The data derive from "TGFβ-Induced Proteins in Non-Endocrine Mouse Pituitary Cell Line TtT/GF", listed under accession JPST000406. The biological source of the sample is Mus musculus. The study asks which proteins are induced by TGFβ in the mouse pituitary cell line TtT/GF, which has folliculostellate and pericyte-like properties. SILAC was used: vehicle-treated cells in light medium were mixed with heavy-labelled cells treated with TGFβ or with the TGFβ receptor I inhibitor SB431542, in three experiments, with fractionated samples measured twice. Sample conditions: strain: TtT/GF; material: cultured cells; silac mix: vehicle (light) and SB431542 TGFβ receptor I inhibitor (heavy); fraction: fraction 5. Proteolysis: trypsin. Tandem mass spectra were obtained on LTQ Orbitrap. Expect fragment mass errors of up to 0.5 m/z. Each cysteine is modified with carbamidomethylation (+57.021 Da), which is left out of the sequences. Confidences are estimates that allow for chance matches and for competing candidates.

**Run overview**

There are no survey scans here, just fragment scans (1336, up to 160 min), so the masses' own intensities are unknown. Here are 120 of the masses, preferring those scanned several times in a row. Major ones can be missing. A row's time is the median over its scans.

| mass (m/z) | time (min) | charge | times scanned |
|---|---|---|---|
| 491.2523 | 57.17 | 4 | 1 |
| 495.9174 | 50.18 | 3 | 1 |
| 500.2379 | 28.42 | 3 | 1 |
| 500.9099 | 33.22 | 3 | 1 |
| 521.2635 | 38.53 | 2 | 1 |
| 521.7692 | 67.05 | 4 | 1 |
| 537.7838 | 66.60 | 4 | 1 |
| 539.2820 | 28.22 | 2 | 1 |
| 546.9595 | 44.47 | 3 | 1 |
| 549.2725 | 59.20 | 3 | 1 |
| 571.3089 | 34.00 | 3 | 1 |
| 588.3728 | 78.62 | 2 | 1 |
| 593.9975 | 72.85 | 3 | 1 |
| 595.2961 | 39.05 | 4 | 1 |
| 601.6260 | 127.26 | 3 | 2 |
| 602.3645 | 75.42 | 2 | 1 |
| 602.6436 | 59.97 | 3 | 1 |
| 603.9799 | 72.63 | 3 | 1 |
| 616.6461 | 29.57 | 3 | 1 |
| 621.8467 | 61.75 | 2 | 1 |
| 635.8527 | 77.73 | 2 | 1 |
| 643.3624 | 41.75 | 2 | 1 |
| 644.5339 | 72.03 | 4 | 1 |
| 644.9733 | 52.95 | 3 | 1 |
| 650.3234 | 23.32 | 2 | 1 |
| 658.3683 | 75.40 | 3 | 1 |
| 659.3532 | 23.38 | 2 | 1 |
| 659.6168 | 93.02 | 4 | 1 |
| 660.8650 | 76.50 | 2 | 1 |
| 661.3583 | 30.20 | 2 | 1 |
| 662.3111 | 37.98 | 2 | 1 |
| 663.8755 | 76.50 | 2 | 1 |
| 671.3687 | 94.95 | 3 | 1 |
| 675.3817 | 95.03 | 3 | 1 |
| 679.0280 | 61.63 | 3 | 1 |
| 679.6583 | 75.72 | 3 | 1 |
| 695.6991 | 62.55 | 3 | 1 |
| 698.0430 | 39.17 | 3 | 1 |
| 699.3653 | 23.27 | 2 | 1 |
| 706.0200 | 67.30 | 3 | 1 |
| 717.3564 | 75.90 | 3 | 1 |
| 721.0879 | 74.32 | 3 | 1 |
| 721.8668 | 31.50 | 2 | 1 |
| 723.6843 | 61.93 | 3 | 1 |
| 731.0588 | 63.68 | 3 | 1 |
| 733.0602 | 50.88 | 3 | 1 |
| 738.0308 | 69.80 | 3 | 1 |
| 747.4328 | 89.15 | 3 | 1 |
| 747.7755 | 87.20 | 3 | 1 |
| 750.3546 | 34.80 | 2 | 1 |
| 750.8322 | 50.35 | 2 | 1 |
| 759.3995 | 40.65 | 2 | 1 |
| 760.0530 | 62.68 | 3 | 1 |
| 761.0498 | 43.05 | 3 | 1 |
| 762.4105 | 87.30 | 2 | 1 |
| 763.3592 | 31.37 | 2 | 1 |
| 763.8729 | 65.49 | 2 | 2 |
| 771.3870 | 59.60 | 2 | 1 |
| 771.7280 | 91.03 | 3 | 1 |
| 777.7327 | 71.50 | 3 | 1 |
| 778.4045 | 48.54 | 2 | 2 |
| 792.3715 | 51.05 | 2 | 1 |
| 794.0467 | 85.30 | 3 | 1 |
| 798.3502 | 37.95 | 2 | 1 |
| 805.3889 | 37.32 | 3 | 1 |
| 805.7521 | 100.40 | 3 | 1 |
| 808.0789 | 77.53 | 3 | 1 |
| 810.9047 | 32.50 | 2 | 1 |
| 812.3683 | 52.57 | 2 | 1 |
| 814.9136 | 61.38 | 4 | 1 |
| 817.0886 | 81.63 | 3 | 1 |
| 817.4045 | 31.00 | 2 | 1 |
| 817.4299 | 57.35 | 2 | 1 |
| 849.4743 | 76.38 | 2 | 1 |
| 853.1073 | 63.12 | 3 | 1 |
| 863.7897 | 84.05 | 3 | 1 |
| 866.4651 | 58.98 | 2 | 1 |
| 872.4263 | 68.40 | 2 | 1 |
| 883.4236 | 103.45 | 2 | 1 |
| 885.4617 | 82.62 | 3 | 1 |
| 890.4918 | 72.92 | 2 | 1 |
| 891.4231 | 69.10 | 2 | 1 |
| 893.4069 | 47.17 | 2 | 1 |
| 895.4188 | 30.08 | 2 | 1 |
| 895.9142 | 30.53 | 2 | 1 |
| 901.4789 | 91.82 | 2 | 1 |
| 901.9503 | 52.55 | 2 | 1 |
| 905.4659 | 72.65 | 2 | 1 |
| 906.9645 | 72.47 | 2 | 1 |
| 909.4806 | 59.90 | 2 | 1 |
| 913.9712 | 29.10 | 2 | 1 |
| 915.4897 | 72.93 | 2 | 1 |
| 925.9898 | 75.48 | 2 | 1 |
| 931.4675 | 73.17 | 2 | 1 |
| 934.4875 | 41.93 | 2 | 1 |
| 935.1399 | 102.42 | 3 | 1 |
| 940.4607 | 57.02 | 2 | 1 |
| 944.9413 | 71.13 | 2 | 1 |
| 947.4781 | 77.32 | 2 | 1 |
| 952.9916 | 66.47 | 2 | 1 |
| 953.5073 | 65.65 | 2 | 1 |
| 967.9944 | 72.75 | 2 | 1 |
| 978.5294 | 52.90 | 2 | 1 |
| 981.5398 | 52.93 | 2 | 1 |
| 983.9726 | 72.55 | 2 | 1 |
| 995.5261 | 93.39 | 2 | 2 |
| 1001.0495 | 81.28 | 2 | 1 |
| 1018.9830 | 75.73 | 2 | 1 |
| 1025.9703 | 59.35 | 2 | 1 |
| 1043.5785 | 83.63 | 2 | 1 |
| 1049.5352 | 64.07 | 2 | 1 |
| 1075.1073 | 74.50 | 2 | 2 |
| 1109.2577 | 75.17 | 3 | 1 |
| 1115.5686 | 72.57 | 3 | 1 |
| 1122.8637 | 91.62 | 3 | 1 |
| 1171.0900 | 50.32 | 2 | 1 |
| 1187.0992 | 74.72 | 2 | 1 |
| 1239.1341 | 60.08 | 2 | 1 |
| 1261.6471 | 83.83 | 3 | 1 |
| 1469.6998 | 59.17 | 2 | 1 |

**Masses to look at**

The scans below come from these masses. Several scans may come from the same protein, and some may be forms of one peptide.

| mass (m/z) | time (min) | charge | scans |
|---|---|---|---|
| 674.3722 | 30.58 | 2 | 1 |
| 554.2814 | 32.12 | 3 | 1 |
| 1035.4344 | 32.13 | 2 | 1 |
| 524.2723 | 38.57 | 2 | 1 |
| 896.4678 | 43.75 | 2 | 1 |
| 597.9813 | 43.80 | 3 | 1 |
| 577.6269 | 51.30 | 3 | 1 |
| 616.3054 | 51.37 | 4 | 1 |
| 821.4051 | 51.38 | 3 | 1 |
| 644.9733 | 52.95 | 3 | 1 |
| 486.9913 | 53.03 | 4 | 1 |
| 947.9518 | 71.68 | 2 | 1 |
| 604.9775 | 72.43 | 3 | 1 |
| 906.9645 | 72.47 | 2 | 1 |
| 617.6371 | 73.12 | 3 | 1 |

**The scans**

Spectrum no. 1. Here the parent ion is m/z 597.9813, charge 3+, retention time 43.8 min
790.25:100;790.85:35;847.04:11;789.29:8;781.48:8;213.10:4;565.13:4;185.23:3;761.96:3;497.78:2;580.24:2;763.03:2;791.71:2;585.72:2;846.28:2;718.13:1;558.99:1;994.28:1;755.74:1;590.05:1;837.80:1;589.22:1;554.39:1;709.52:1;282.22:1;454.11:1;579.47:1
Candidate sequences:
- VLGSQEALSPVHYEEK(+6), probability 99%
From: Amine oxidase [flavin-containing] A (Maoa, Q64133)
Fragment matches:
- a2, 185.23
- b2, 213.10
- y8++, 497.78
- y15+++, 565.13
- y13++, 761.96
- y14++, 790.25
- y15++, 847.04

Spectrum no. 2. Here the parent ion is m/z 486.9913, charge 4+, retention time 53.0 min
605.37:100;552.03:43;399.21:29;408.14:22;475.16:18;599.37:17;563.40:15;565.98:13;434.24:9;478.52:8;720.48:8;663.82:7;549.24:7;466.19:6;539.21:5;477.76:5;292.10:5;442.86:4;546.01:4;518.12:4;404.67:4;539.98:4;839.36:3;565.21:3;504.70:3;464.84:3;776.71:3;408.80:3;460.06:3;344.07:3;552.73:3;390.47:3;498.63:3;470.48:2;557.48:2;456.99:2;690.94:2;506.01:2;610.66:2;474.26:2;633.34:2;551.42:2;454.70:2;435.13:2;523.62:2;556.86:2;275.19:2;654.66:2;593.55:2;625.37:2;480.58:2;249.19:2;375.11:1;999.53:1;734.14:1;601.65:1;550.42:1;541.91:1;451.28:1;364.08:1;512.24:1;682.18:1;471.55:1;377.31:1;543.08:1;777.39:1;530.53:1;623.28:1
Candidate sequences:
- MCTLIDK(+6)FDEHDGPVR(+6), probability 99%
From: Coatomer subunit alpha (Copa, Q8CIE6)
Fragment matches:
- b2, 292.10
- y7++, 408.14
- y4, 434.24
- y4 iso1, 435.13
- y9++, 539.21
- y5, 549.24
- y5 iso1, 550.42
- y14+++, 552.03
- b9++, 565.98
- y15-H2O+++, 599.37
- y15+++, 605.37
- y11++, 663.82
- y12++, 720.48

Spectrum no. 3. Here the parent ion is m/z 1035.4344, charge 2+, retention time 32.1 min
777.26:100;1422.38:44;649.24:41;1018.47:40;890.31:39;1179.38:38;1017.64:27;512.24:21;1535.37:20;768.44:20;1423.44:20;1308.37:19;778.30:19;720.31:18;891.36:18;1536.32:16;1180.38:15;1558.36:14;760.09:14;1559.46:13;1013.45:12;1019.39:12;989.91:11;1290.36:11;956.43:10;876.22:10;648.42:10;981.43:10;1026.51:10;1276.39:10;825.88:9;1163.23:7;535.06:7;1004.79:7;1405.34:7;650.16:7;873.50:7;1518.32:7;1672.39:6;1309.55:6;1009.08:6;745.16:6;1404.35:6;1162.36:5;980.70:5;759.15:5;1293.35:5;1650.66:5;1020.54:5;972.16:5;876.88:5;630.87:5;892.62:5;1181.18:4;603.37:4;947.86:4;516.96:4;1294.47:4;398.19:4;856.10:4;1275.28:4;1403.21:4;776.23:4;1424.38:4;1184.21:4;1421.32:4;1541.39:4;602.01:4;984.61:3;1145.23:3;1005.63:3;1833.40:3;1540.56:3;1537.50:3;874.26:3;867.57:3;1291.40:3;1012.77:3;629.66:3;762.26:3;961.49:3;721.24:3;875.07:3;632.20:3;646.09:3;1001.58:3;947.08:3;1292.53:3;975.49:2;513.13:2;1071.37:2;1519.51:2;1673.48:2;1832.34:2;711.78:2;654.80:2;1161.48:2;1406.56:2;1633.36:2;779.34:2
Candidate sequences:
- TGCTDINECEIGAHNCGR(+6), probability 99%
From: Fibrillin-1 (Fbn1, Q61554)
Fragment matches:
- y3, 398.19
- y4, 512.24
- y4 iso1, 513.13
- b5-H2O, 516.96
- b5, 535.06
- y5-NH3, 632.20
- b6, 648.42
- y5, 649.24
- y5 iso1, 650.16
- y11++, 654.80
- y6, 720.31
- y6 iso1, 721.24
- b7-NH3, 745.16
- y7-NH3, 760.09
- b7, 762.26
- y13++, 768.44
- y7, 777.26
- y7 iso1, 778.30
- y14++, 825.88
- y15++, 876.22
- y8, 890.31
- y16++, 956.43
- prec-H2O++, 1026.51
- y10-H2O, 1161.48
- b10-NH3, 1163.23
- y10, 1179.38
- b11-H2O, 1275.28
- b11-NH3, 1276.39
- y11-H2O, 1290.36
- b11, 1293.35
- b11 iso1, 1294.47
- y11, 1308.37
- y11 iso1, 1309.55
- y12, 1422.38
- y12 iso1, 1423.44
- y13, 1535.37
- y13 iso1, 1536.32
- b14-H2O, 1540.56
- b14, 1558.36
- b14 iso1, 1559.46
- y14, 1650.66

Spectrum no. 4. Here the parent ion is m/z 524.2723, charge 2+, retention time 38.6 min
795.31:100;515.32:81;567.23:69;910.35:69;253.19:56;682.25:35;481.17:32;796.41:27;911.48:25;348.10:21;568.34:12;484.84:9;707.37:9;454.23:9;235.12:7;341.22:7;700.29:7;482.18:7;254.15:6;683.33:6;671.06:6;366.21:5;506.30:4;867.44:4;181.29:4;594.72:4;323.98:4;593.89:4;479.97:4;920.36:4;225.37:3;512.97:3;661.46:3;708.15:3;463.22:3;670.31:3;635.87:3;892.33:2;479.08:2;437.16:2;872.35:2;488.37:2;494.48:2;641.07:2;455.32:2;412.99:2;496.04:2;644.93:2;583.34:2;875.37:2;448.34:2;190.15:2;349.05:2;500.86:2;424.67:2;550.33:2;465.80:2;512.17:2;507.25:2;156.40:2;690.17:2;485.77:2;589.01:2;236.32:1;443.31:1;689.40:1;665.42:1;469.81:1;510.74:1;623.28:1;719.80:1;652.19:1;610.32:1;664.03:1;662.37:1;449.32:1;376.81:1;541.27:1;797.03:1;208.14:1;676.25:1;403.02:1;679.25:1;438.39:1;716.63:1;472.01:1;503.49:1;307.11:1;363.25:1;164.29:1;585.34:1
Candidate sequences:
- HDLDLICR(+6), probability 99%
From: Serine/threonine-protein phosphatase PP1-alpha catalytic subunit (Ppp1ca, P62137) (or a close relative)
Fragment matches:
- y1, 181.29
- b2-H2O, 235.12
- b2, 253.19
- y2, 341.22
- b3-H2O, 348.10
- b3, 366.21
- y3-NH3, 437.16
- y3, 454.23
- y3 iso1, 455.32
- b4-H2O, 463.22
- b4, 481.17
- b4 iso1, 482.18
- prec-H2O++, 515.32
- y4, 567.23
- y4 iso1, 568.34
- y5, 682.25
- y5 iso1, 683.33
- b6, 707.37
- y6, 795.31
- y6 iso1, 796.41
- b7, 867.44
- y7-H2O, 892.33
- y7, 910.35
- y7 iso1, 911.48

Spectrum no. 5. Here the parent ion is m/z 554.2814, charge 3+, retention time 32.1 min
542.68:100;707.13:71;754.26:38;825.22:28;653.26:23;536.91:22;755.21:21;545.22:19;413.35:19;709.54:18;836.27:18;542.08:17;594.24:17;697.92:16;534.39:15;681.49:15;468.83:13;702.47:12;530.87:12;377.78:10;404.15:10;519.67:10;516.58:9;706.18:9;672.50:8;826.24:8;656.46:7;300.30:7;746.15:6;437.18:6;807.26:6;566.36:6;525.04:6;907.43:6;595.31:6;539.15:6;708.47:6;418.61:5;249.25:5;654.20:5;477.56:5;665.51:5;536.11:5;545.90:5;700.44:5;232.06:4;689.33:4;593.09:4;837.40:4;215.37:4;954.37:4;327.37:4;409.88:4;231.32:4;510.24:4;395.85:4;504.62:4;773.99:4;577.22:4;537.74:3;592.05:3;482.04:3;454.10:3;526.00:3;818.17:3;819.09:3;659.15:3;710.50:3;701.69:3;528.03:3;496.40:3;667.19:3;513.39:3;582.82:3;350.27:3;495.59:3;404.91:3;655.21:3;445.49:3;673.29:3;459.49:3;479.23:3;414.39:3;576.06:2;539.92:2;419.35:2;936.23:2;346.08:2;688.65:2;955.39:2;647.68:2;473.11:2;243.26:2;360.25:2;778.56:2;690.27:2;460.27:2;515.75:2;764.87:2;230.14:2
Candidate sequences:
- NK(+6)TEDLEATSEHFK(+6), probability 99%
From: Vesicle-associated membrane protein 8 (Vamp8, O70404)
Fragment matches:
- y6++, 377.78
- y7-H2O++, 404.15
- y7++, 413.35
- y3, 437.18
- y8-H2O++, 468.83
- b4, 479.23
- y9++, 534.39
- b5, 594.24
- b5 iso1, 595.31
- y5, 653.26
- y5 iso1, 654.20
- b12++, 681.49
- y12-H2O++, 697.92
- b6 or y12++, 707.13
- y6, 754.26
- y6 iso1, 755.21
- y7, 825.22
- y7 iso1, 826.24
- b7, 836.27
- b7 iso1, 837.40
- b8, 907.43
- y8, 954.37
- y8 iso1, 955.39

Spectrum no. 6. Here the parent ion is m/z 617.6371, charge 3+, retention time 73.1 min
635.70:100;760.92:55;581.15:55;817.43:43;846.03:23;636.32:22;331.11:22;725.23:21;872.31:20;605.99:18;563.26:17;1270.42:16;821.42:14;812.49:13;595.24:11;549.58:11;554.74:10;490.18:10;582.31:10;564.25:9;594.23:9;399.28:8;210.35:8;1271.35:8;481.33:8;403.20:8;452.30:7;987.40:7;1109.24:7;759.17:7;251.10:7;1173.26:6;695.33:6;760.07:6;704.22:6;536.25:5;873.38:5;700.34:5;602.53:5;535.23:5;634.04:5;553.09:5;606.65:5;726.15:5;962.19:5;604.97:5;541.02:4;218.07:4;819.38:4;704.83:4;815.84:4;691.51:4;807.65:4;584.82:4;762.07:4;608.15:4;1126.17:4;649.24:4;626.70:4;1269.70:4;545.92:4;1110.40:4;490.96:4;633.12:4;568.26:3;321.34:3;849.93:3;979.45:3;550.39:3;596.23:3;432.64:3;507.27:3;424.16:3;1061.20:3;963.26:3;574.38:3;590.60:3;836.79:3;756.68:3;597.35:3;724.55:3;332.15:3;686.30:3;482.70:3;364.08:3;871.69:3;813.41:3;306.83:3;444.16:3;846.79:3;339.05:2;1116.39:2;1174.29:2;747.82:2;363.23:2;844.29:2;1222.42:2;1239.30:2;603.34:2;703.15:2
Candidate sequences:
- CGIIHPGEDFLCLEGK(+6), probability 50%
- CGILHPGEDFLCLEGK(+6), probability 50%
From: Plasma membrane calcium-transporting ATPase 2 (Atp2b2, Q9R0K7) (or a close relative)
Fragment matches under the best match:
- b2, 218.07
- b3, 331.11
- y3, 339.05
- b4, 444.16
- y4, 452.30
- b9-H2O++, 481.33
- b9++, 490.18
- y9-H2O++, 549.58
- b10-H2O++, 554.74
- b5, 581.15
- b5 iso1, 582.31
- y5-H2O, 594.23
- y5-NH3, 595.24
- y5-NH3 iso1, 596.23
- y11++, 635.70
- y12++, 704.22
- y6, 725.23
- y6 iso1, 726.15
- y13++, 760.92
- b14-H2O++, 812.49
- y14++, 817.43
- b14++, 821.42
- y15++, 846.03
- y7, 872.31
- y7 iso1, 873.38
- b9, 979.45
- y8, 987.40
- y9, 1116.39
- y11, 1270.42
- y11 iso1, 1271.35

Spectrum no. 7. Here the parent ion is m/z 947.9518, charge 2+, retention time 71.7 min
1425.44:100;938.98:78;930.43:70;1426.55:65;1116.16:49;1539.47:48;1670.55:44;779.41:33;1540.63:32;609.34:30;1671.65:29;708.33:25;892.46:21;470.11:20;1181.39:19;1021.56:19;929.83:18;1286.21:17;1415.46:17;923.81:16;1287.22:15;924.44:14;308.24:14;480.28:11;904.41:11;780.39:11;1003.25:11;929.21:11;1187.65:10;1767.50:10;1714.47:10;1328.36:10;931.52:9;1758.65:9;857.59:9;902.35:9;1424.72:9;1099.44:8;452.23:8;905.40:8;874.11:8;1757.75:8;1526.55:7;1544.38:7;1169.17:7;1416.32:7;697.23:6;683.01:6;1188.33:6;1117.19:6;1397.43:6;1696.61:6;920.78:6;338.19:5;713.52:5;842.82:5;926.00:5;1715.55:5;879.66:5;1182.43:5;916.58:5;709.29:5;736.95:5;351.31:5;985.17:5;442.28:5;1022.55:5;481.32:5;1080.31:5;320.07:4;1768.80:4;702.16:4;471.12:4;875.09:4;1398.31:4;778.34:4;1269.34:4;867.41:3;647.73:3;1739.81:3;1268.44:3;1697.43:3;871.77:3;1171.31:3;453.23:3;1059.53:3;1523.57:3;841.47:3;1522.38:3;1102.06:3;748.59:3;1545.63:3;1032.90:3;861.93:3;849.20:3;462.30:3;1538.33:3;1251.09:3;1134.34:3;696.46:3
Candidate sequences:
- HSMNPFCEIAVEEAVR(+6), probability 99%
From: Electron transfer flavoprotein subunit beta (Etfb, Q9DCW4)
Fragment matches:
- b3-H2O, 338.19
- y3, 351.31
- b4-H2O, 452.23
- y4-H2O, 462.30
- b4, 470.11
- b4 iso1, 471.12
- y4, 480.28
- y4 iso1, 481.32
- y5, 609.34
- b6-NH3, 697.23
- y6, 708.33
- y6 iso1, 709.29
- y7, 779.41
- y7 iso1, 780.39
- b7, 874.11
- b7 iso1, 875.09
- y8, 892.46
- prec-H2O++, 938.98
- b8-H2O, 985.17
- b8, 1003.25
- y9, 1021.56
- y9 iso1, 1022.55
- b9-NH3, 1099.44
- b9, 1116.16
- b9 iso1, 1117.19
- y10, 1181.39
- y10 iso1, 1182.43
- b10, 1187.65
- b11-H2O, 1268.44
- b11-NH3, 1269.34
- y11, 1328.36
- b12-H2O, 1397.43
- b12-H2O iso1, 1398.31
- b12, 1415.46
- b12 iso1, 1416.32
- y12, 1425.44
- y12 iso1, 1426.55
- b13-H2O, 1526.55
- y13, 1539.47
- y13 iso1, 1540.63
- b13, 1544.38
- y14, 1670.55
- y14 iso1, 1671.65
- b15-H2O, 1696.61
- b15-H2O iso1, 1697.43
- b15, 1714.47
- b15 iso1, 1715.55
- y15-H2O, 1739.81
- y15, 1757.75
- y15 iso1, 1758.65

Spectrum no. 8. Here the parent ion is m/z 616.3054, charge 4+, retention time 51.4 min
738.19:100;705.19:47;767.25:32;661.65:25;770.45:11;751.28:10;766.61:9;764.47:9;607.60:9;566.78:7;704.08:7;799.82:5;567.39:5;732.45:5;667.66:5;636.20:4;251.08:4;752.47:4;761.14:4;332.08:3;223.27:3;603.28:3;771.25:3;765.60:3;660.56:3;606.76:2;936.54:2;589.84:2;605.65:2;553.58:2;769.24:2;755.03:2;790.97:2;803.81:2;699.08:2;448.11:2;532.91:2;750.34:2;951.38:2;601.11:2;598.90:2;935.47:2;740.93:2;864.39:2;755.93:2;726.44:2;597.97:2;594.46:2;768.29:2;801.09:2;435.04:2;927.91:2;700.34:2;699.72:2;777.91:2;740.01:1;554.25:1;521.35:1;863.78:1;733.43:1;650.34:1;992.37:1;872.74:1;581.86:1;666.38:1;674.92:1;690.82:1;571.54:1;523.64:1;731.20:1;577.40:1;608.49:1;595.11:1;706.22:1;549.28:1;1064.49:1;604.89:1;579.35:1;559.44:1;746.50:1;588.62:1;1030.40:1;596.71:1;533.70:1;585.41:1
Candidate sequences:
- YSVLQQHAEADGVEALDSTSHAK(+6), probability 99%
From: Sortilin (Sort1, Q6PHU5)
Fragment matches:
- b2, 251.08
- b3-H2O, 332.08
- y6, 636.20
- y19-H2O+++ or y19-NH3+++, 661.65
- y14++, 704.08
- y20+++, 705.19
- y21+++, 738.19
- y7, 751.28
- y7 iso1, 752.47
- b14++, 764.47
- y22+++, 767.25
- b15-H2O++, 790.97
- b15++, 799.82
- y16++, 803.81
- y18++, 936.54

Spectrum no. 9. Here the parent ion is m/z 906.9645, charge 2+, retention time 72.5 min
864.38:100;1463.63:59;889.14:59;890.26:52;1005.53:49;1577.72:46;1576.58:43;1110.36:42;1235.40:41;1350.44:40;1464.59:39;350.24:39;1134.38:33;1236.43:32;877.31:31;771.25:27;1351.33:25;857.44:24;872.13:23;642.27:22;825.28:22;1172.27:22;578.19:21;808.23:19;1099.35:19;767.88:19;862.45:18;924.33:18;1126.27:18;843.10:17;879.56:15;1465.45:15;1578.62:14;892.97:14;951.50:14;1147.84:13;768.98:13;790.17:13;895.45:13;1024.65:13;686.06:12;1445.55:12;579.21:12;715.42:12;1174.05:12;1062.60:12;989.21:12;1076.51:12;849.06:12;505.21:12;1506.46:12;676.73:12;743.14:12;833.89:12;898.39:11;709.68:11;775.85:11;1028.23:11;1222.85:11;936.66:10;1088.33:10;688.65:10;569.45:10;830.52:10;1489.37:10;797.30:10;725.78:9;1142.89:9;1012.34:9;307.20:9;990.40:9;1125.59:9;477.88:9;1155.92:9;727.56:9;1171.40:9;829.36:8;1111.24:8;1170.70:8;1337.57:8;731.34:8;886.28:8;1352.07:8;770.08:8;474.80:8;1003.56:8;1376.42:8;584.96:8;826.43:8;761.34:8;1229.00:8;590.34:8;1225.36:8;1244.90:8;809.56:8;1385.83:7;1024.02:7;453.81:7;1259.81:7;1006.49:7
Candidate sequences:
- VHILDTESFESTFGPK(+6), probability 99%
From: Nucleolar GTP-binding protein 2 (Gnl2, Q99LH1)
Fragment matches:
- y3, 307.20
- b3, 350.24
- b5, 578.19
- y6, 642.27
- y7, 771.25
- b7-H2O, 790.17
- b7, 808.23
- y15++, 857.44
- b8-H2O, 877.31
- b8, 895.45
- y9, 1005.53
- y9 iso1, 1006.49
- y10, 1134.38
- b10, 1171.40
- y11, 1235.40
- y11 iso1, 1236.43
- y12, 1350.44
- y12 iso1, 1351.33
- y13-H2O, 1445.55
- y13, 1463.63
- y13 iso1, 1464.59
- b13, 1506.46
- y14, 1576.58
- y14 iso1, 1577.72

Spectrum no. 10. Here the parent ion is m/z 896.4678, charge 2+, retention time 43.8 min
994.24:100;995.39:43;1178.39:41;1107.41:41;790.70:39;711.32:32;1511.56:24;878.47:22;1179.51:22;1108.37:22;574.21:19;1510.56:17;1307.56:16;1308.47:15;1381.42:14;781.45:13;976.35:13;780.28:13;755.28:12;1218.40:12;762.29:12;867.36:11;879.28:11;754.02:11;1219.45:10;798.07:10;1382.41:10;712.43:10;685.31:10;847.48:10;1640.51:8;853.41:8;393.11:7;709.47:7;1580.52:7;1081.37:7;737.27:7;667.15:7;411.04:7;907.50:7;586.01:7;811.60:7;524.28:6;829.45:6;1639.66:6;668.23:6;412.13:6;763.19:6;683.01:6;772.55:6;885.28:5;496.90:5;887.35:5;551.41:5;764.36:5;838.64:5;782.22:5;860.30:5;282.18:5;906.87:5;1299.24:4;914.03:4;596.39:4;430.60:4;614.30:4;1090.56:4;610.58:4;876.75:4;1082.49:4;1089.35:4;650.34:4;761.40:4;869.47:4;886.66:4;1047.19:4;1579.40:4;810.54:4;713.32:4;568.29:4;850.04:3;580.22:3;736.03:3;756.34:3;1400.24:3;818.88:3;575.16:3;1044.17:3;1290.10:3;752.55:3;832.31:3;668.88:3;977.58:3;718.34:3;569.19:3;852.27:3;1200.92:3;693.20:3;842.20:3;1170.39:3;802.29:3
Candidate sequences:
- VLGSQEALSPVHYEEK(+6), probability 99%
From: Amine oxidase [flavin-containing] A (Maoa, Q64133)
Fragment matches:
- y2, 282.18
- y3-H2O, 393.11
- y3, 411.04
- y4, 574.21
- y4 iso1, 575.16
- b6, 614.30
- b7-H2O, 667.15
- b7, 685.31
- y5-H2O, 693.20
- y5, 711.32
- y5 iso1, 712.43
- y13++, 762.29
- b8-H2O, 780.28
- y14-H2O++ or b8-NH3, 781.45
- y14++, 790.70
- b8, 798.07
- b9-H2O, 867.36
- b9, 885.28
- y8-H2O, 976.35
- y8, 994.24
- y8 iso1, 995.39
- b11, 1081.37
- b11 iso1, 1082.49
- y9-H2O, 1089.35
- y9, 1107.41
- y9 iso1, 1108.37
- y10, 1178.39
- y10 iso1, 1179.51
- b12, 1218.40
- b12 iso1, 1219.45
- y11, 1307.56
- y11 iso1, 1308.47
- b13, 1381.42
- b13 iso1, 1382.41
- b14, 1510.56
- b15, 1639.66

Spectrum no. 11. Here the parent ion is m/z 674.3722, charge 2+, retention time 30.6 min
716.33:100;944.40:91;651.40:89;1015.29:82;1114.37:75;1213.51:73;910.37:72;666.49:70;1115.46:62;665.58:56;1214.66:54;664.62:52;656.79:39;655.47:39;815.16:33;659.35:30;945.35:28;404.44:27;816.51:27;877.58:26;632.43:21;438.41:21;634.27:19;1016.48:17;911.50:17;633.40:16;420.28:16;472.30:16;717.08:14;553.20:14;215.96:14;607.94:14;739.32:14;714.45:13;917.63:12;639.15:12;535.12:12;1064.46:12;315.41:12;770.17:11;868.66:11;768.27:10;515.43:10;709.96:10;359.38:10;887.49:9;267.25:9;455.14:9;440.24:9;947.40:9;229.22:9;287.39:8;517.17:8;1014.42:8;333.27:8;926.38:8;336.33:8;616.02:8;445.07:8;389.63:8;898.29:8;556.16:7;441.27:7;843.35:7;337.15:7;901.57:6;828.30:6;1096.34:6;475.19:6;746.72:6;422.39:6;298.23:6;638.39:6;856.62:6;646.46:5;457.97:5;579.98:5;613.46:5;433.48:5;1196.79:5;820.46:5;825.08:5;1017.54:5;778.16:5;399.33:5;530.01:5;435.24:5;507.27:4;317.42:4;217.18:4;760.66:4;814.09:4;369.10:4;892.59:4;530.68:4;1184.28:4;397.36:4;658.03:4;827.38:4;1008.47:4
Candidate sequences:
- K(+6)VVAEVYDQER(+6), probability 99%
From: Poly(U)-binding-splicing factor PUF60 (Puf60, Q3UEB3)
Fragment matches:
- b2-H2O, 215.96
- b5++, 267.25
- b3, 333.27
- b4, 404.44
- y3, 438.41
- y4-H2O, 535.12
- y4, 553.20
- b6, 632.43
- prec-H2O++, 665.58
- y5, 716.33
- y6, 815.16
- b8, 910.37
- b8 iso1, 911.50
- y7-H2O, 926.38
- y7, 944.40
- y7 iso1, 945.35
- y8, 1015.29
- y8 iso1, 1016.48
- y9, 1114.37
- y9 iso1, 1115.46
- y10, 1213.51
- y10 iso1, 1214.66

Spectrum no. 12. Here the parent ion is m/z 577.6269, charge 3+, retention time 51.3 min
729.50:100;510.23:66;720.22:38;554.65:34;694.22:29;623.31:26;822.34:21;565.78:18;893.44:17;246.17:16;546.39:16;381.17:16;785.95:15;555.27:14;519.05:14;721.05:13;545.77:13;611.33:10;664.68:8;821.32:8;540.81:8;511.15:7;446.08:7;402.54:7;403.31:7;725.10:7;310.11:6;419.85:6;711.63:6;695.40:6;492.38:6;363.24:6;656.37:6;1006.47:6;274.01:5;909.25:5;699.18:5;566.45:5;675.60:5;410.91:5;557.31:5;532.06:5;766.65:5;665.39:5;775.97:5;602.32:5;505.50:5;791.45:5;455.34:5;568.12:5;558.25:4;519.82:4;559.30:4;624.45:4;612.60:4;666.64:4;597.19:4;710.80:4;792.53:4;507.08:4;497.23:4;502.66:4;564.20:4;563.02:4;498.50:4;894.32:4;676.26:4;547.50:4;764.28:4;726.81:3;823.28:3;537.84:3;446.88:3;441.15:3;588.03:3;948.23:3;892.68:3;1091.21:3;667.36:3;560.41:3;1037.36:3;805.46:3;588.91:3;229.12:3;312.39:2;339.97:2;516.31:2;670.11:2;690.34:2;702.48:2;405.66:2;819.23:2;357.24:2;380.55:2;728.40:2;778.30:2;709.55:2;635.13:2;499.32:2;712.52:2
Candidate sequences:
- CLENAHLAQALEAER(+6), probability 99%
From: Myosin phosphatase Rho-interacting protein (Mprip, P97434)
Fragment matches:
- a2, 246.17
- b2, 274.01
- y2, 310.11
- y3, 381.17
- y4, 510.23
- y4 iso1, 511.15
- b9++, 519.05
- b10-H2O++, 545.77
- b10++, 554.65
- b11++, 611.33
- y5, 623.31
- y5 iso1, 624.45
- y12++, 664.68
- y6, 694.22
- y6 iso1, 695.40
- y13++, 729.50
- y14++, 785.95
- b7-NH3, 821.32
- y7, 822.34
- y7 iso1, 823.28
- y8, 893.44
- y8 iso1, 894.32
- y9, 1006.47
- b9, 1037.36

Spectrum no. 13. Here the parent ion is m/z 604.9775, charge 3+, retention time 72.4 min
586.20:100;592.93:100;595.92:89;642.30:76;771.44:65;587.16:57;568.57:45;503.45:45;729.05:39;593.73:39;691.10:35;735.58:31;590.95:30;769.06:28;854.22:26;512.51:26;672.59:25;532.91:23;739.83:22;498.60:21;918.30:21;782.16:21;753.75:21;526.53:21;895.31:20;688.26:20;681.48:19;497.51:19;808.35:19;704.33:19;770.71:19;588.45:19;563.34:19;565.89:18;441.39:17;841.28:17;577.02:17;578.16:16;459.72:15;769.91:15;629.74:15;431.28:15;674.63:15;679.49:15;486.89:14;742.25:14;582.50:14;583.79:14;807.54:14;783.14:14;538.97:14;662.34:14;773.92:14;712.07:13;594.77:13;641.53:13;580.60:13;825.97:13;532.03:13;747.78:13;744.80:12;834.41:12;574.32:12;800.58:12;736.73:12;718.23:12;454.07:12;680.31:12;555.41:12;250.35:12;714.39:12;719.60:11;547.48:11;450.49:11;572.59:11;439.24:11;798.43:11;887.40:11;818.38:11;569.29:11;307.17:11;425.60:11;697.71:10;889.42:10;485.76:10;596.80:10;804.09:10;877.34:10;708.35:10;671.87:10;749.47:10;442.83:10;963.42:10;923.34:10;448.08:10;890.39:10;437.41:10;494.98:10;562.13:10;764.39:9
Same neutral mass as scan 9, in a different charge state and at about the same time. Shared peaks include that scan's b7, b8, y3, y6 and y7.
Candidate sequences:
- VHILDTESFESTFGPK(+6), probability 99%
From: Nucleolar GTP-binding protein 2 (Gnl2, Q99LH1)
Fragment matches:
- y3, 307.17
- y4, 454.07
- y8++, 459.72
- y9++, 503.45
- b10++, 586.20
- b11++, 629.74
- y6, 642.30
- b13++, 753.75
- y7, 771.44
- b7, 808.35
- b8, 895.31
- y8, 918.30

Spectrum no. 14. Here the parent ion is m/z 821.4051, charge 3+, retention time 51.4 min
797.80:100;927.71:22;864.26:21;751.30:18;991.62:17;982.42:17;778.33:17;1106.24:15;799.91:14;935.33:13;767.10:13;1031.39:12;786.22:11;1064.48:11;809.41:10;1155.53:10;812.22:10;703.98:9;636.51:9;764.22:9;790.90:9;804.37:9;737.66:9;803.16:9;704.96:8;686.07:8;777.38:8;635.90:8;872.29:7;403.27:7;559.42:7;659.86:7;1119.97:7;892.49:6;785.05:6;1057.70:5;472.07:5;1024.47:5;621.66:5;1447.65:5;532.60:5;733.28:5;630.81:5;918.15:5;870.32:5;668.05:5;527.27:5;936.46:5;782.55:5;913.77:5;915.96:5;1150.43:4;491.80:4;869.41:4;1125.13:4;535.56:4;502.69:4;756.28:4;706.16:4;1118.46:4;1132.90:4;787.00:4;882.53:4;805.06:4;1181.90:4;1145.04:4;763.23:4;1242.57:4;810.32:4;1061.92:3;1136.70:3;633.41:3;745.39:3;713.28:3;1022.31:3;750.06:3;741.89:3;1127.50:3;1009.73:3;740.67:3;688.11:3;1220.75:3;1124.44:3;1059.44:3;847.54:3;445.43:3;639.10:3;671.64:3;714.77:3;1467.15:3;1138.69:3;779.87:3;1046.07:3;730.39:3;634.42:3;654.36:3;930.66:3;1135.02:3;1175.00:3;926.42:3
The same neutral mass as scan 8, at another charge and at about the same time. Recurring here: scan 8's b14++, b15++, y6, y7, y14++ and y22+++.
Candidate sequences:
- YSVLQQHAEADGVEALDSTSHAK(+6), probability 99%
From: Sortilin (Sort1, Q6PHU5)
Fragment matches:
- y6, 636.51
- y14++, 703.98
- y7, 751.30
- b14++, 764.22
- y22+++, 767.10
- b15-H2O++, 790.90
- b15++, 799.91
- y16++, 804.37
- y8, 864.26
- y9, 935.33
- y19-H2O++, 991.62
- y10, 1064.48
- b10, 1127.50
- b22++, 1155.53
- b11, 1242.57

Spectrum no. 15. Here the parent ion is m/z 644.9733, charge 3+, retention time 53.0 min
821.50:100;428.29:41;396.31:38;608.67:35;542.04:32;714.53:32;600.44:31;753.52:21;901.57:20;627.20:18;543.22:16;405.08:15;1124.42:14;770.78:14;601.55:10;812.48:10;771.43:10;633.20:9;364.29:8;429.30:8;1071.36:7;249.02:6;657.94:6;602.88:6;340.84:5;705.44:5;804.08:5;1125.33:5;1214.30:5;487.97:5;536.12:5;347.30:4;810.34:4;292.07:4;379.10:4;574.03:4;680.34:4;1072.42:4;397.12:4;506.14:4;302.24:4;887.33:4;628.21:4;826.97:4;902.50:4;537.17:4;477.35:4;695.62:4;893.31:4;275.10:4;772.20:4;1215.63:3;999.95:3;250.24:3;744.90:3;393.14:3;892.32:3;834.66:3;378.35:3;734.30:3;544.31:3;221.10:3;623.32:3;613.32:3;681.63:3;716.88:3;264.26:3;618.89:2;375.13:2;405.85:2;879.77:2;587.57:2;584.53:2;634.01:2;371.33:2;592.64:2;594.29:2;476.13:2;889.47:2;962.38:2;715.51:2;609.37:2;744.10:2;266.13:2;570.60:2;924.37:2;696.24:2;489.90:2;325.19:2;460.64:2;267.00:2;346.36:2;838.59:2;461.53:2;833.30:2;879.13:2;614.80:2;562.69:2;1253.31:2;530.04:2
Against scan 2, the neutral mass is about 12.04 Da lighter. Recurring here: that scan's b2. Moved by the same mass, divided by the ion's charge: scan 2's y11++ to 657.94, y12++ to 714.53.
Candidate sequences:
- MCTLIDKFDEHDGPVR, probability 99%
From: Coatomer subunit alpha (Copa, Q8CIE6)
Fragment matches:
- b2, 292.07
- b3, 393.14
- y7++, 405.08
- y4, 428.29
- y4 iso1, 429.30
- b4, 506.14
- y14-H2O+++, 542.04
- y10++, 600.44
- b10++, 627.20
- y11++, 657.94
- y6, 680.34
- y12++, 714.53
- b6, 734.30
- b12++, 753.52
- y13++, 770.78
- y14-H2O++, 812.48
- y14++, 821.50
- y15++, 901.57
- y8, 924.37
- y9, 1071.36
- y9 iso1, 1072.42
- b9, 1124.42
- b9 iso1, 1125.33

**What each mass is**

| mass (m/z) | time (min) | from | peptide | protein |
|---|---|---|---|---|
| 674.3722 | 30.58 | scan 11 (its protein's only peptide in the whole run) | K(+6)VVAEVYDQER(+6) | Puf60 (rests on one peptide) |
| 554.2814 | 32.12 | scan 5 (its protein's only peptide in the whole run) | NK(+6)TEDLEATSEHFK(+6) | Vamp8 (rests on one peptide) |
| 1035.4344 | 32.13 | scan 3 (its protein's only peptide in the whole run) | TGCTDINECEIGAHNCGR(+6) | Fbn1 (rests on one peptide) |
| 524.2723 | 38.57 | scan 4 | HDLDLICR(+6) | Ppp1ca (or a close relative) |
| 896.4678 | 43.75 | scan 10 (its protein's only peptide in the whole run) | VLGSQEALSPVHYEEK(+6) | Maoa (rests on one peptide) |
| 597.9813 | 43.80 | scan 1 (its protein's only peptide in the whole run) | VLGSQEALSPVHYEEK(+6) | Maoa (rests on one peptide) |
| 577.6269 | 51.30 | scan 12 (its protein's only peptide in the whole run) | CLENAHLAQALEAER(+6) | Mprip (rests on one peptide) |
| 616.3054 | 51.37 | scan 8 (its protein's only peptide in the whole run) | YSVLQQHAEADGVEALDSTSHAK(+6) | Sort1 (rests on one peptide) |
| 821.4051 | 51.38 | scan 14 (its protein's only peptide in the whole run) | YSVLQQHAEADGVEALDSTSHAK(+6) | Sort1 (rests on one peptide) |
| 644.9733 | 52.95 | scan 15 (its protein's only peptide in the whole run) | MCTLIDKFDEHDGPVR | Copa (rests on one peptide) |
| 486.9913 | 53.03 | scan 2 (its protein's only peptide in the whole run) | MCTLIDK(+6)FDEHDGPVR(+6) | Copa (rests on one peptide) |
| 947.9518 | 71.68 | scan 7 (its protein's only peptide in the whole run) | HSMNPFCEIAVEEAVR(+6) | Etfb (rests on one peptide) |
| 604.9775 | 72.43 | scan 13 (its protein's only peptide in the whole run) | VHILDTESFESTFGPK(+6) | Gnl2 (rests on one peptide) |
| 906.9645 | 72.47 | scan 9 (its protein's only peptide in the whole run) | VHILDTESFESTFGPK(+6) | Gnl2 (rests on one peptide) |
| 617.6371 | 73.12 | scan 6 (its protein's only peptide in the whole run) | CGIIHPGEDFLCLEGK(+6) (I or L uncertain) | Atp2b2 (or a close relative) (rests on one peptide) |